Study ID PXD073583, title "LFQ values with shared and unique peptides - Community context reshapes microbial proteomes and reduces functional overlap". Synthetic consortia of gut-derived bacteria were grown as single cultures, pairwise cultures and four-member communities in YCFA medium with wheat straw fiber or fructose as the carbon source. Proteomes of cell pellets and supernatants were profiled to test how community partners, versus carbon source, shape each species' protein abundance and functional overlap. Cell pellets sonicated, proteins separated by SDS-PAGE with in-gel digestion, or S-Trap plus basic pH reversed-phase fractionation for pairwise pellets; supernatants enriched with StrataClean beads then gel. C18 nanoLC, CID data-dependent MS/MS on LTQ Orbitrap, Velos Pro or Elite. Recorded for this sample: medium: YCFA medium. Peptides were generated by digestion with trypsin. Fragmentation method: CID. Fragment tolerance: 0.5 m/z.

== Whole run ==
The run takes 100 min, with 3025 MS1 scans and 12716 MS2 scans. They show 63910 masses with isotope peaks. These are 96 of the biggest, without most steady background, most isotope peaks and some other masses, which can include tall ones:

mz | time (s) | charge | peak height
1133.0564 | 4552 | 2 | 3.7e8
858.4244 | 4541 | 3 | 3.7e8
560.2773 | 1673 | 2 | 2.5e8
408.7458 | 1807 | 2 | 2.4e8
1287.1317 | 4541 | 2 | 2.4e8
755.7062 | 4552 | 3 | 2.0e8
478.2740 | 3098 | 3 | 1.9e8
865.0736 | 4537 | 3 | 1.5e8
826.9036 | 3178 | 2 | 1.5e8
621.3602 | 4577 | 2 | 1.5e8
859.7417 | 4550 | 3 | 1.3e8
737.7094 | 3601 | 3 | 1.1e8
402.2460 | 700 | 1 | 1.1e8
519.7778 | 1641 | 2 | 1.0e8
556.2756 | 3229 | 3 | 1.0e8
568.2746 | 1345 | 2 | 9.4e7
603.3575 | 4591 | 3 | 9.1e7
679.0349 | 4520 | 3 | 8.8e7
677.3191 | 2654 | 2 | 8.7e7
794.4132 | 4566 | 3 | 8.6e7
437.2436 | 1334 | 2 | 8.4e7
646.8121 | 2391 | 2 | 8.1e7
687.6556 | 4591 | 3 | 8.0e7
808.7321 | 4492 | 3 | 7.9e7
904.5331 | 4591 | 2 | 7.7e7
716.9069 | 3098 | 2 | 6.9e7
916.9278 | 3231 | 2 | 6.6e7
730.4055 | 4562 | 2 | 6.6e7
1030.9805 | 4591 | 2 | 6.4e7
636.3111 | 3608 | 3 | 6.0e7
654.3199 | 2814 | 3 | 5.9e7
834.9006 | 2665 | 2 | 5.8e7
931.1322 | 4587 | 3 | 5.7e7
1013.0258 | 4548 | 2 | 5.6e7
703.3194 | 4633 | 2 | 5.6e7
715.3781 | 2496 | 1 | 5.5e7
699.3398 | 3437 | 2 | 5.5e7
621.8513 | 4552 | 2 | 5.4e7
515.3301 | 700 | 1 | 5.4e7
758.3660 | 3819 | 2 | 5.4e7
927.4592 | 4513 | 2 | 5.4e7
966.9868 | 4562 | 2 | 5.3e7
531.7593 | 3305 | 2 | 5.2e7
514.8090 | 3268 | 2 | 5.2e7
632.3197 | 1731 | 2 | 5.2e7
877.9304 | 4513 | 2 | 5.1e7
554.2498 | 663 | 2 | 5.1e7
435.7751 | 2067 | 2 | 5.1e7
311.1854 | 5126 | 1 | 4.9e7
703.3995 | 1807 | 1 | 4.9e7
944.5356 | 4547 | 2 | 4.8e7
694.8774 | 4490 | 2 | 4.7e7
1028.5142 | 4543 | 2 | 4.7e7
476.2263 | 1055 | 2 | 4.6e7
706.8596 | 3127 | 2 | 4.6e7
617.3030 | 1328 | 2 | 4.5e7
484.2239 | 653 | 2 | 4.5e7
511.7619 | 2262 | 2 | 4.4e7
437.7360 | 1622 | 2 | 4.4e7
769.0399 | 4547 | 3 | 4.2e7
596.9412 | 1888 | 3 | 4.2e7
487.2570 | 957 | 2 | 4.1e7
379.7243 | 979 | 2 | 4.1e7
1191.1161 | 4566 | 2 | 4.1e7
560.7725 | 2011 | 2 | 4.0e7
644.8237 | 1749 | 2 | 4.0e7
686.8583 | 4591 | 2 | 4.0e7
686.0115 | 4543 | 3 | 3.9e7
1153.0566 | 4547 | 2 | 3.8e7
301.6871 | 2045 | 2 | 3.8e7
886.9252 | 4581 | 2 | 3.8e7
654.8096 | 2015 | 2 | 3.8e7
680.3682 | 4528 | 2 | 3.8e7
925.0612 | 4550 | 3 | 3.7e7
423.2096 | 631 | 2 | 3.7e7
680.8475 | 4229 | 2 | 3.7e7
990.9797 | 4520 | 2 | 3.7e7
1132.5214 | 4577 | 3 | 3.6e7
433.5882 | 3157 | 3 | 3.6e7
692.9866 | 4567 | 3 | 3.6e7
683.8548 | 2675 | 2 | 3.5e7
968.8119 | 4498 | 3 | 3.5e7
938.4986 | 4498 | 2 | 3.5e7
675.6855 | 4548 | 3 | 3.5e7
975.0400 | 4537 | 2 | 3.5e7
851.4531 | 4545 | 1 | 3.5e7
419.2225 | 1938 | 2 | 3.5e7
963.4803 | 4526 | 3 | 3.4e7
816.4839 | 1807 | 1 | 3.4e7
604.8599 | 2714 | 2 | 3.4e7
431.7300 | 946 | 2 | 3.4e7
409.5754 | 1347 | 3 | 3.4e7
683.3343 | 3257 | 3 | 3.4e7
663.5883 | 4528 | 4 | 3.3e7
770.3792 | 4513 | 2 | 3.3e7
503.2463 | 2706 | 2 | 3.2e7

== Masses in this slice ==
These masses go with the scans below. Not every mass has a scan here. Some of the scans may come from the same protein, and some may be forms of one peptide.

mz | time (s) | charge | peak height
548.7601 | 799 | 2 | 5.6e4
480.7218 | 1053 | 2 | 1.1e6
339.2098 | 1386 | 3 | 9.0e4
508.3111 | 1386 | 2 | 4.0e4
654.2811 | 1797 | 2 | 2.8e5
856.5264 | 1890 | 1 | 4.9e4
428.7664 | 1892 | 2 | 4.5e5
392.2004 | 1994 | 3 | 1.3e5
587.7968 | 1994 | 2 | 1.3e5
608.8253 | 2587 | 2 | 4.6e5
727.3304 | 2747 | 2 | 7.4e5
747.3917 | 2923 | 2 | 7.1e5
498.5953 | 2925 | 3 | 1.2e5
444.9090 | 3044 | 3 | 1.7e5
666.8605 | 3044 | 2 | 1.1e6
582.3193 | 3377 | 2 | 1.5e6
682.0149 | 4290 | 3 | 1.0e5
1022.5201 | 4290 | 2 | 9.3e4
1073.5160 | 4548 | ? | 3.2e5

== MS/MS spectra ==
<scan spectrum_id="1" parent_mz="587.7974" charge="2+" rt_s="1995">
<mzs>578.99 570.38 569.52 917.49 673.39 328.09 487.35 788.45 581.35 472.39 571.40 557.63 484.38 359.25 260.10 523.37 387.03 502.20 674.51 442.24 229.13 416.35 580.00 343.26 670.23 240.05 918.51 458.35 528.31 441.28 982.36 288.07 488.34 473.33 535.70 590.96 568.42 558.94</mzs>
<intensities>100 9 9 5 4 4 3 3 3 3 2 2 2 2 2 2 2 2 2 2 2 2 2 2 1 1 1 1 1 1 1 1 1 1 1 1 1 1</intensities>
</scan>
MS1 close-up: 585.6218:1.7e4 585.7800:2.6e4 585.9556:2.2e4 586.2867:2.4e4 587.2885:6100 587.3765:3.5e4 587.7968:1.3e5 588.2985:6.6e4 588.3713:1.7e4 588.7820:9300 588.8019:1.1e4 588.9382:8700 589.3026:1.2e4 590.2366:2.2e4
Peaks accounted for:
487.35  y4
673.39  y5 +W
788.45  y6 +D
917.49  y7 +E
484.38  b4-18
359.25  a3
578.99  precursor-18^2
488.34  y4 iso1
674.51  y5 iso1
918.51  y7 iso1
Best candidate: EKEDWAQIR
Estimated confidence: 99%
Runners-up: none found
Source protein: Oligopeptide transport system ATP-binding protein (SAMN02745229_00300, A0A1M5QFY1, Butyrivibrio fibrisolvens)

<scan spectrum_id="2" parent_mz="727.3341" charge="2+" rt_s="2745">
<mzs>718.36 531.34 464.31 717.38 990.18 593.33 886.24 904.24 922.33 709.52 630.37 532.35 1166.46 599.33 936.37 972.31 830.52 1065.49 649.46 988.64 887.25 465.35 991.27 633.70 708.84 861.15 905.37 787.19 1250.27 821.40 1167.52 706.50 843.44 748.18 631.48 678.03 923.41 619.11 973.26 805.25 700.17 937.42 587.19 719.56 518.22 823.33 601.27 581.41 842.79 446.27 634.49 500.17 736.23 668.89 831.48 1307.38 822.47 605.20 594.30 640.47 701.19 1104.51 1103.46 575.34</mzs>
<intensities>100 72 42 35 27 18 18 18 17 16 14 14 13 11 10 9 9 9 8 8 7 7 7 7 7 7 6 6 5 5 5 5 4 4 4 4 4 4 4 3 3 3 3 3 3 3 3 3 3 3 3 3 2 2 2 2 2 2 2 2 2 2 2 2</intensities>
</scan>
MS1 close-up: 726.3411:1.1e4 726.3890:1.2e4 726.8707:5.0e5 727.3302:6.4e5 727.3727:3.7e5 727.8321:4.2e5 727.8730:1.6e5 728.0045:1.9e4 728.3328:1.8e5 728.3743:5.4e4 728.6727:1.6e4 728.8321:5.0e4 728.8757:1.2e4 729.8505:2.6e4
Peaks accounted for:
464.31  y4
593.33  y5 +E
706.50  y6 +I
821.40  y7 +D
936.37  y8 +D
1065.49  y9 +E
1166.46  y10 +T
649.46  y11^2 +M
518.22  b5
748.18  b7 +DD
990.18  b9 +IE
446.27  y4-18
500.17  b5-18
843.44  b8-18
972.31  b9-18
718.36  precursor-18^2
465.35  y4 iso1
594.30  y5 iso1
822.47  y7 iso1
937.42  y8 iso1
973.26  b9-18 iso1
991.27  b9 iso1
1167.52  y10 iso1
Best candidate: VGMTEDDIEPYGK
Estimated confidence: 90%
Runners-up: none found
Source protein: Formate--tetrahydrofolate ligase (fhs, A0A1M5PPP1, Butyrivibrio fibrisolvens)

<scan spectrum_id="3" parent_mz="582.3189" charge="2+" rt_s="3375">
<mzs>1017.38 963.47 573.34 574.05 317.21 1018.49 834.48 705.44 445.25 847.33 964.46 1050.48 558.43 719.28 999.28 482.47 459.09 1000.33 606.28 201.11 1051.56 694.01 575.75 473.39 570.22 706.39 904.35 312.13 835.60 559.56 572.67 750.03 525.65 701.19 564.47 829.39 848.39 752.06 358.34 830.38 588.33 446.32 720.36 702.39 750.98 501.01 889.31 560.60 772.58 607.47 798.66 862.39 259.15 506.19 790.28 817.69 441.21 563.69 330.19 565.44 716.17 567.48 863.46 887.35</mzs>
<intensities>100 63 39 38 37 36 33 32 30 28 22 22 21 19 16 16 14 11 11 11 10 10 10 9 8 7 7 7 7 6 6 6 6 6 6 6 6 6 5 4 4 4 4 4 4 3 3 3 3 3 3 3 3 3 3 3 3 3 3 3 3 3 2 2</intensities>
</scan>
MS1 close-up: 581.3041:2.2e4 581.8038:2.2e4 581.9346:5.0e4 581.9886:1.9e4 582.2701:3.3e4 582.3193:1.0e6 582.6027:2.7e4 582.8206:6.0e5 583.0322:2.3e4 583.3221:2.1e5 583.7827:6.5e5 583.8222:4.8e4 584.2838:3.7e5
Peaks accounted for:
317.21  y3 +GLK
445.25  y4 +Q
558.43  y5 +L
705.44  y6 +F
834.48  y7 +E
963.47  y8 +E
482.47  y8^2
1050.48  y9 +S
201.11  b2 +IS
330.19  b3 +E
459.09  b4 +E
606.28  b5 +F
719.28  b6 +L
847.33  b7 +Q
904.35  b8 +G
1017.38  b9 +L
473.39  y8-18^2
312.13  b3-18
441.21  b4-18
588.33  b5-18
829.39  b7-18
887.35  b8-17
573.34  precursor-18^2
446.32  y4 iso1
559.56  y5 iso1
607.47  b5 iso1
706.39  y6 iso1
720.36  b6 iso1
835.60  y7 iso1
848.39  b7 iso1
964.46  y8 iso1
1018.49  b9 iso1
1051.56  y9 iso1
Best candidate: ISEEFLQGLK
Estimated confidence: 99%
Runners-up: none found
Source protein: Formate--tetrahydrofolate ligase (fhs, A0A1M5PPP1, Butyrivibrio fibrisolvens)

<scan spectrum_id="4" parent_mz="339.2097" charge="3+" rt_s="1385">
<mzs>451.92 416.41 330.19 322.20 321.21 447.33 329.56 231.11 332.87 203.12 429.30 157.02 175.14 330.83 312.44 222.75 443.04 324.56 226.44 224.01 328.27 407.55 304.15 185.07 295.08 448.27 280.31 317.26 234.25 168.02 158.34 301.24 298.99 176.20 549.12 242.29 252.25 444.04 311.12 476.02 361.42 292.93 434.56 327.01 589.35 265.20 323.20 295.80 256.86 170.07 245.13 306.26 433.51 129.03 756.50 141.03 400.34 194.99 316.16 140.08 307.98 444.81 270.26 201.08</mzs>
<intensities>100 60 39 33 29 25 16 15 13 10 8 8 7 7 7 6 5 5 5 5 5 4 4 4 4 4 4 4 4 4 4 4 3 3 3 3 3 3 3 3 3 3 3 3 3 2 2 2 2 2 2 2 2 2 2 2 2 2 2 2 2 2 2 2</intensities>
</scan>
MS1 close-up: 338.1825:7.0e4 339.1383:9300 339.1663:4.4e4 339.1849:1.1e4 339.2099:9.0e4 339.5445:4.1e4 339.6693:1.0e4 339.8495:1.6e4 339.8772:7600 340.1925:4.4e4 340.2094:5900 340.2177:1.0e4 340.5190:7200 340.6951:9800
Peaks accounted for:
589.35  y5
416.41  y7^2 +NK
451.92  y8^2 +A
185.07  b2 +IA
756.50  b7
157.02  a2
Best candidate: IANKLDTLK
Estimated confidence: 90%
Runners-up: none found
Source protein: Oligopeptide transport system ATP-binding protein (SAMN02745229_00300, A0A1M5QFY1, Butyrivibrio fibrisolvens)

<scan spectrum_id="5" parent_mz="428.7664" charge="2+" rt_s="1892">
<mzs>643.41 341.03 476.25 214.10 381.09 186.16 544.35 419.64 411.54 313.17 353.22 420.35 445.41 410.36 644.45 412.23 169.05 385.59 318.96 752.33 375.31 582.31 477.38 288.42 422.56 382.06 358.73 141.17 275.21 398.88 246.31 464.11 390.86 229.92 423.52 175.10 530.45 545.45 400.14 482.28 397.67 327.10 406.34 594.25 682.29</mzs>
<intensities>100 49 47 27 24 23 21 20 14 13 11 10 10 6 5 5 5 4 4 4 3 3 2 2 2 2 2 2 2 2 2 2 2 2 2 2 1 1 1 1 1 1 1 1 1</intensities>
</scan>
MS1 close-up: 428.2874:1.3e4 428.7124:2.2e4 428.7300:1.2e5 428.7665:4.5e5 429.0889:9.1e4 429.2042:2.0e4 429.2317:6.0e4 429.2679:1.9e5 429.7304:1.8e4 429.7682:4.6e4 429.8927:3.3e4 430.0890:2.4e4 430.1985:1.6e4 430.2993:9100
Peaks accounted for:
445.41  y5
544.35  y6 +V
643.41  y7 +V
214.10  b2 +NV
313.17  b3 +V
412.23  b4 +V
582.31  b6 +GL
186.16  a2
419.64  precursor-18^2
545.45  y6 iso1
644.45  y7 iso1
Best candidate: NVVVGLGAK
Estimated confidence: 95%
Runners-up: none found
Source protein: Formate--tetrahydrofolate ligase (fhs, A0A1M5PPP1, Butyrivibrio fibrisolvens)

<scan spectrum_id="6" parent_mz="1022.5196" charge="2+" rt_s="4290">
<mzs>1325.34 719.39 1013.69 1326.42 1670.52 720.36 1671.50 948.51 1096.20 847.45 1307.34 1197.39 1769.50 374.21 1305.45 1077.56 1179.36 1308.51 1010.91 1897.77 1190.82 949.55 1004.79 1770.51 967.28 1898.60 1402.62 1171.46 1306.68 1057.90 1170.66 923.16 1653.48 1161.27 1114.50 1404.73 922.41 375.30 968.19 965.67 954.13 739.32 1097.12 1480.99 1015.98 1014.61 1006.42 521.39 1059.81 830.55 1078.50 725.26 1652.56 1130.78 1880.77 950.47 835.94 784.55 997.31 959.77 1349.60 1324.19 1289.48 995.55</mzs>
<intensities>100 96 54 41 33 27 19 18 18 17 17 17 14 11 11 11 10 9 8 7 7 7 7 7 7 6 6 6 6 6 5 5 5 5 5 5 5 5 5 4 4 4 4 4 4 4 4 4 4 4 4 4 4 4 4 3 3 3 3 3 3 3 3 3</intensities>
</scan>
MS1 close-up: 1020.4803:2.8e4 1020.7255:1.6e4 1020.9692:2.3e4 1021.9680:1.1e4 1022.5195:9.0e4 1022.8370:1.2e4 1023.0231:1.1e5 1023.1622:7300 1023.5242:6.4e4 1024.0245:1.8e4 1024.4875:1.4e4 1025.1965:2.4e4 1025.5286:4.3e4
Peaks accounted for:
374.21  y3 +VQK
521.39  y4 +F
719.39  y6 +PT
847.45  y7 +Q
948.51  y8 +T
1077.56  y9 +E
1305.45  y11 +DL
922.41  y15^2
739.32  b6
967.28  b8 +DL
1096.20  b9 +E
1197.39  b10 +T
1325.34  b11 +Q
1670.52  b14 +PTF
1769.50  b15 +V
1897.77  b16 +Q
1179.36  b10-18
1307.34  b11-18
1652.56  b14-18
1653.48  b14-17
1880.77  b16-17
1013.69  precursor-18^2
720.36  y6 iso1
949.55  y8 iso1
968.19  b8 iso1
1097.12  b9 iso1
1326.42  b11 iso1
1671.50  b14 iso1
1770.51  b15 iso1
1898.60  b16 iso1
Best candidate: ISYEFVDLETQPTFVQK
Estimated confidence: 99%
Runners-up: none found
Source protein: ABC-2 type transport system permease protein (SAMN02745229_01064, A0A1M5WLI4, Butyrivibrio fibrisolvens)

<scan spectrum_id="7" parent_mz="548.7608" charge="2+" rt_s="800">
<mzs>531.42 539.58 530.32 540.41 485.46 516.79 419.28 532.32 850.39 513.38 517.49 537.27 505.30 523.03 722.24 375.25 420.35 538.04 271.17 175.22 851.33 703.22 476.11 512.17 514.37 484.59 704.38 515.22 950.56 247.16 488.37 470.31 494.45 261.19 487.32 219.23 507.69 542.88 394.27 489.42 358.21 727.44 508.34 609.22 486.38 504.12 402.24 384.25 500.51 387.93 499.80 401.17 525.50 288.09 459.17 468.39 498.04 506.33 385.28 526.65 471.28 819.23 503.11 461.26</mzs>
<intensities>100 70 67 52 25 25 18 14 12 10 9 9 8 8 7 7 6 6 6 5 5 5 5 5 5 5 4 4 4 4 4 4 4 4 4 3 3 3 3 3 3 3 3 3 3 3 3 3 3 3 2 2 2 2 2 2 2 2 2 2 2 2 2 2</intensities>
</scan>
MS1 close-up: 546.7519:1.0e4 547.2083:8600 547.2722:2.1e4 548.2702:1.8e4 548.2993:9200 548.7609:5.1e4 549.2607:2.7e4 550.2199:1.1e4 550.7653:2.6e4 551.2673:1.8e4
Peaks accounted for:
261.19  y2 +NK
375.25  y3 +N
488.37  y4 +L
703.22  y6 +NT
850.39  y7 +M(ox)
247.16  b2 +M(ox)V
394.27  b3 +M(ox)
508.34  b4 +N
609.22  b5 +T
722.24  b6 +L
950.56  b8 +NN
358.21  y3-17
219.23  a2
539.58  precursor-18^2
851.33  y7 iso1
Best candidate: M(ox)VM(ox)NTLNNK
Estimated confidence: 99%
Runners-up: none found
Source protein: Formate--tetrahydrofolate ligase (fhs, A0A1M5PPP1, Butyrivibrio fibrisolvens)

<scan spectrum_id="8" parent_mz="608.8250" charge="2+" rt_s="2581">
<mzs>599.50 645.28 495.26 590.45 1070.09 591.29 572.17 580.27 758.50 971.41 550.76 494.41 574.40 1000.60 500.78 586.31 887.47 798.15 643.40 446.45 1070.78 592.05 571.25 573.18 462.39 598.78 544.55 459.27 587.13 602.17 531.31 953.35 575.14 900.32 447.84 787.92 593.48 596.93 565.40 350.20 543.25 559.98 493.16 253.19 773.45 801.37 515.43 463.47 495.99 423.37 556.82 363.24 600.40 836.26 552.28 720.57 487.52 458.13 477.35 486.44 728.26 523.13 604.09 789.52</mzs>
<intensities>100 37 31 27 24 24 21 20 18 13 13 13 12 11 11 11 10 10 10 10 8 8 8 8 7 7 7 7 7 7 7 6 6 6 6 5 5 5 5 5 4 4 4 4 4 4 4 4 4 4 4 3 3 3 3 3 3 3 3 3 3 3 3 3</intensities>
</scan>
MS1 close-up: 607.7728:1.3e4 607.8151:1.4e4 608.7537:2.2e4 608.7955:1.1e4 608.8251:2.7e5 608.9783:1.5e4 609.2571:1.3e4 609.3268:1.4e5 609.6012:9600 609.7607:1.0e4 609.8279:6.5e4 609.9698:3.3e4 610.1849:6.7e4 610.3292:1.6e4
Peaks accounted for:
446.45  y4
574.40  y5 +Q
645.28  y6 +A
758.50  y7 +I
887.47  y8 +E
1000.60  y9 +I
500.78  y9^2
459.27  b4
572.17  b5 +I
643.40  b6 +A
900.32  b8 +QE
971.41  b9 +A
1070.78  b10 +V
599.50  precursor-18^2
573.18  b5 iso1
Best candidate: TDIEIAQEAVK
Estimated confidence: 99%
Runners-up: none found
Source protein: Formate--tetrahydrofolate ligase (fhs, A0A1M5PPP1, Butyrivibrio fibrisolvens)

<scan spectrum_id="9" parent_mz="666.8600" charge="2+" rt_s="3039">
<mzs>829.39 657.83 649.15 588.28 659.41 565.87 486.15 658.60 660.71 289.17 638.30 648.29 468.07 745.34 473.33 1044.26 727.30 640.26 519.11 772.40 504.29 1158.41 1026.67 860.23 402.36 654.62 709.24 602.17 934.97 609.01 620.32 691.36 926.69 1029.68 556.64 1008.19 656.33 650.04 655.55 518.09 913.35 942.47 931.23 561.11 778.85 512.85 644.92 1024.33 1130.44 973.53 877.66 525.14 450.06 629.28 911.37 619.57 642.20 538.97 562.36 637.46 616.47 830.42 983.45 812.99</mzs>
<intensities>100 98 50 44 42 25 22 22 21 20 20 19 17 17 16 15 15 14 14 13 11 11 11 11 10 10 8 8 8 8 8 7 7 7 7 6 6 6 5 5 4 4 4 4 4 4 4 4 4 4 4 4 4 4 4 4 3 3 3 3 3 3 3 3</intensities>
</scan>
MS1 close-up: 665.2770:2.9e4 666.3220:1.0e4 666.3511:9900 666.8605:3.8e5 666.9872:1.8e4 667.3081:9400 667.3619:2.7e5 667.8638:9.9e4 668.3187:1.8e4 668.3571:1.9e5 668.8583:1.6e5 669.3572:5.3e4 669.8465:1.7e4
Peaks accounted for:
289.17  y2 +NR
402.36  y3 +L
473.33  y4 +A
588.28  y5 +D
659.41  y6 +A
772.40  y7 +L
829.39  y8 +G
942.47  y9 +I
1029.68  y10 +S
565.87  y11^2 +T
616.47  y12^2 +T
504.29  b5
561.11  b6 +G
745.34  b8 +LA
860.23  b9 +D
1158.41  b12 +ALN
642.20  y6-17
486.15  b5-18
656.33  b7-18
727.30  b8-18
913.35  b10-18
1026.67  b11-18
657.83  precursor-18^2
830.42  y8 iso1
Best candidate: TTTSIGLADALNR
Estimated confidence: 99%
Runners-up: none found
Source protein: Formate--tetrahydrofolate ligase (fhs, A0A1M5PPP1, Butyrivibrio fibrisolvens)

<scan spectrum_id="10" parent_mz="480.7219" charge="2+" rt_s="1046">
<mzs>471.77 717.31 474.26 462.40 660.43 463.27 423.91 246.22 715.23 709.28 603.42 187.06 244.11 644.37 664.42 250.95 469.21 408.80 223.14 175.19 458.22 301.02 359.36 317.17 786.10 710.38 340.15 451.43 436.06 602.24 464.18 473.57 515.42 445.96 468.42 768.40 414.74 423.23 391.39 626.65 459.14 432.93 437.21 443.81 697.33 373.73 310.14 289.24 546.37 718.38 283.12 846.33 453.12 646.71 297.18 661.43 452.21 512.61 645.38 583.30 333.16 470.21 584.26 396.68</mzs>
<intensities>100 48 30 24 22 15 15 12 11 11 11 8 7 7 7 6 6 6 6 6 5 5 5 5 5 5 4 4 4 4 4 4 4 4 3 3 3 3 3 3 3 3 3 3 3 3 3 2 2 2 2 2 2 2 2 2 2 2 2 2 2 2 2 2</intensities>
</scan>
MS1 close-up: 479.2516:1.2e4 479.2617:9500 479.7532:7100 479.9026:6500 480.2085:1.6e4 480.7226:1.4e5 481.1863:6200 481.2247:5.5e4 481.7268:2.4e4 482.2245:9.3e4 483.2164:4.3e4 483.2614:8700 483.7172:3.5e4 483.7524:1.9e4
Peaks accounted for:
175.19  y1 +R
246.22  y2 +A
474.26  y4 +DL
603.42  y5 +E
660.43  y6 +G
717.31  y7 +G
846.33  y8 +E
423.91  y8^2
244.11  b3 +GGE
301.02  b4 +G
602.24  b7 +GED
715.23  b8 +L
283.12  b4-18
340.15  b5-18
469.21  b6-18
697.33  b8-18
768.40  b9-18
471.77  precursor-18^2
470.21  b6-18 iso1
661.43  y6 iso1
718.38  y7 iso1
Best candidate: GGEGGEDLAR
Estimated confidence: 99%
Runners-up: none found
Source protein: Formate--tetrahydrofolate ligase (fhs, A0A1M5PPP1, Butyrivibrio fibrisolvens)

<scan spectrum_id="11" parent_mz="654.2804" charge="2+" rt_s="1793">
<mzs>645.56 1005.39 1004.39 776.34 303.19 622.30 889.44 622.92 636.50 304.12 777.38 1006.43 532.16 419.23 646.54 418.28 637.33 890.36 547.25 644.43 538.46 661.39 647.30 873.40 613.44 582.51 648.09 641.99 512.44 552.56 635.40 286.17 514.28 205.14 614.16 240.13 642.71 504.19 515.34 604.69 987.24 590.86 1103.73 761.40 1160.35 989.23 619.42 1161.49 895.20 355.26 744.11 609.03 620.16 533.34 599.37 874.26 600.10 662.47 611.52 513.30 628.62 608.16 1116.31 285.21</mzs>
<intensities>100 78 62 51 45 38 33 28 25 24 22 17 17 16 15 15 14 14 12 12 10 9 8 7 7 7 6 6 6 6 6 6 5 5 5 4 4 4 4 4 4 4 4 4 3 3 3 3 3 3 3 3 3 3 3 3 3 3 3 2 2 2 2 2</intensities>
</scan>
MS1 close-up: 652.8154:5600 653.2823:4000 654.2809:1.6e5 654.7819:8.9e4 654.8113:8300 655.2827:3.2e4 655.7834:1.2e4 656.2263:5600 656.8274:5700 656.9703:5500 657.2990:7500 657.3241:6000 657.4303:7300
Peaks accounted for:
303.19  y2 +QR
418.28  y3 +D
547.25  y4 +E
661.39  y5 +N
776.34  y6 +D
889.44  y7 +L
1004.39  y8 +D
205.14  b2 +M(ox)G
304.12  b3 +V
419.23  b4 +D
532.16  b5 +L
647.30  b6 +D
761.40  b7 +N
1005.39  b9 +ED
285.21  y2-18
514.28  b5-18
873.40  b8-17
645.56  precursor-18^2
533.34  b5 iso1
662.47  y5 iso1
777.38  y6 iso1
874.26  b8-17 iso1
1006.43  b9 iso1
Best candidate: M(ox)GVDLDNEDQR
Estimated confidence: 99%
Runners-up: none found
Source protein: Oligopeptide transport system ATP-binding protein (SAMN02745229_00300, A0A1M5QFY1, Butyrivibrio fibrisolvens)

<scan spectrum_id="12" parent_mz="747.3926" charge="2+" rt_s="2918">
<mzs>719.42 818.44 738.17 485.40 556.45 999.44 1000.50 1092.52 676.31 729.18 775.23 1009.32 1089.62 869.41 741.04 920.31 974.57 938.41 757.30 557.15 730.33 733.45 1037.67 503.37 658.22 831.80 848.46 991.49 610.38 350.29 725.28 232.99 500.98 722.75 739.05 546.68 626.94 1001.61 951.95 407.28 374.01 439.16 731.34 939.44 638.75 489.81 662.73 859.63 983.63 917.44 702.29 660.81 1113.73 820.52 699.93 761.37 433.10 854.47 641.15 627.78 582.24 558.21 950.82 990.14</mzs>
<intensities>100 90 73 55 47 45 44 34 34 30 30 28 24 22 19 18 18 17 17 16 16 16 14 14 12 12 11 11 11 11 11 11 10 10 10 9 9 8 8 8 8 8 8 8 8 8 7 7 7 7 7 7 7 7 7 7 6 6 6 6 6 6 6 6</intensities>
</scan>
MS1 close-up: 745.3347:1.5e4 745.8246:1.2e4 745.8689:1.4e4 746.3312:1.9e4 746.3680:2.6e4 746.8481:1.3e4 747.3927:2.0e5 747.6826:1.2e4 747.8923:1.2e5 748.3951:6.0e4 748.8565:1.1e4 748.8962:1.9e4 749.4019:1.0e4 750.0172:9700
Peaks accounted for:
485.40  y5
556.45  y6 +A
719.42  y7 +Y
818.44  y8 +V
917.44  y9 +V
974.57  y10 +G
1089.62  y11 +D
676.31  b7
775.23  b8 +V
938.41  b9 +Y
1009.32  b10 +A
702.29  y7-17
658.22  b7-18
757.30  b8-18
920.31  b9-18
991.49  b10-18
738.17  precursor-18^2
939.44  b9 iso1
Best candidate: IYGADGVVYAPAAAR
Estimated confidence: 99%
Runners-up: none found
Source protein: Formate--tetrahydrofolate ligase (fhs, A0A1M5PPP1, Butyrivibrio fibrisolvens)

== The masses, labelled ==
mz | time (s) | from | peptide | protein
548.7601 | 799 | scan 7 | M(ox)VM(ox)NTLNNK | fhs
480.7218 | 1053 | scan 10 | GGEGGEDLAR | fhs
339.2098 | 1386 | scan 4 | IANKLDTLK | Oligopeptide transport system ATP-binding protein (A0A1M5QFY1)
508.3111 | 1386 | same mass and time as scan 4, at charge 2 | IANKLDTLK | Oligopeptide transport system ATP-binding protein (A0A1M5QFY1)
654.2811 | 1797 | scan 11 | M(ox)GVDLDNEDQR | Oligopeptide transport system ATP-binding protein (A0A1M5QFY1)
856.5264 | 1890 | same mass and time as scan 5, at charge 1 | NVVVGLGAK | fhs
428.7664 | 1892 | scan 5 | NVVVGLGAK | fhs
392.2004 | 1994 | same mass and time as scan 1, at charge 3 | EKEDWAQIR | Oligopeptide transport system ATP-binding protein (A0A1M5QFY1)
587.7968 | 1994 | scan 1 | EKEDWAQIR | Oligopeptide transport system ATP-binding protein (A0A1M5QFY1)
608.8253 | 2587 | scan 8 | TDIEIAQEAVK | fhs
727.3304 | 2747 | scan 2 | VGMTEDDIEPYGK | fhs
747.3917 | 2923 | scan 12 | IYGADGVVYAPAAAR | fhs
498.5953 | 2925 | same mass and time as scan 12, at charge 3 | IYGADGVVYAPAAAR | fhs
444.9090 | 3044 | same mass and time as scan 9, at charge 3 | TTTSIGLADALNR | fhs
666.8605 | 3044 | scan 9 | TTTSIGLADALNR | fhs
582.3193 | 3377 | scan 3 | ISEEFLQGLK | fhs
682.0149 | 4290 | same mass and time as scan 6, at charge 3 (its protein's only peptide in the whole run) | ISYEFVDLETQPTFVQK | ABC-2 type transport system permease protein (A0A1M5WLI4) (rests on one peptide)
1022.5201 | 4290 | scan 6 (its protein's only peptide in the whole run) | ISYEFVDLETQPTFVQK | ABC-2 type transport system permease protein (A0A1M5WLI4) (rests on one peptide)
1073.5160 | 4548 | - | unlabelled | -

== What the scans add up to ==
- Scans 1, 4 and 11: 3 peptides of Oligopeptide transport system ATP-binding protein (SAMN02745229_00300, A0A1M5QFY1, Butyrivibrio fibrisolvens). These scans cover residues 139-147, 274-284 and 318-326 of its 583 residues.
- Scans 2, 3, 5, 7, 8, 9, 10 and 12: 8 peptides of Formate--tetrahydrofolate ligase (fhs, A0A1M5PPP1, Butyrivibrio fibrisolvens). These scans cover residues 3-13, 23-35, 40-49, 72-84, 176-184, 412-430 and 455-469 of its 556 residues.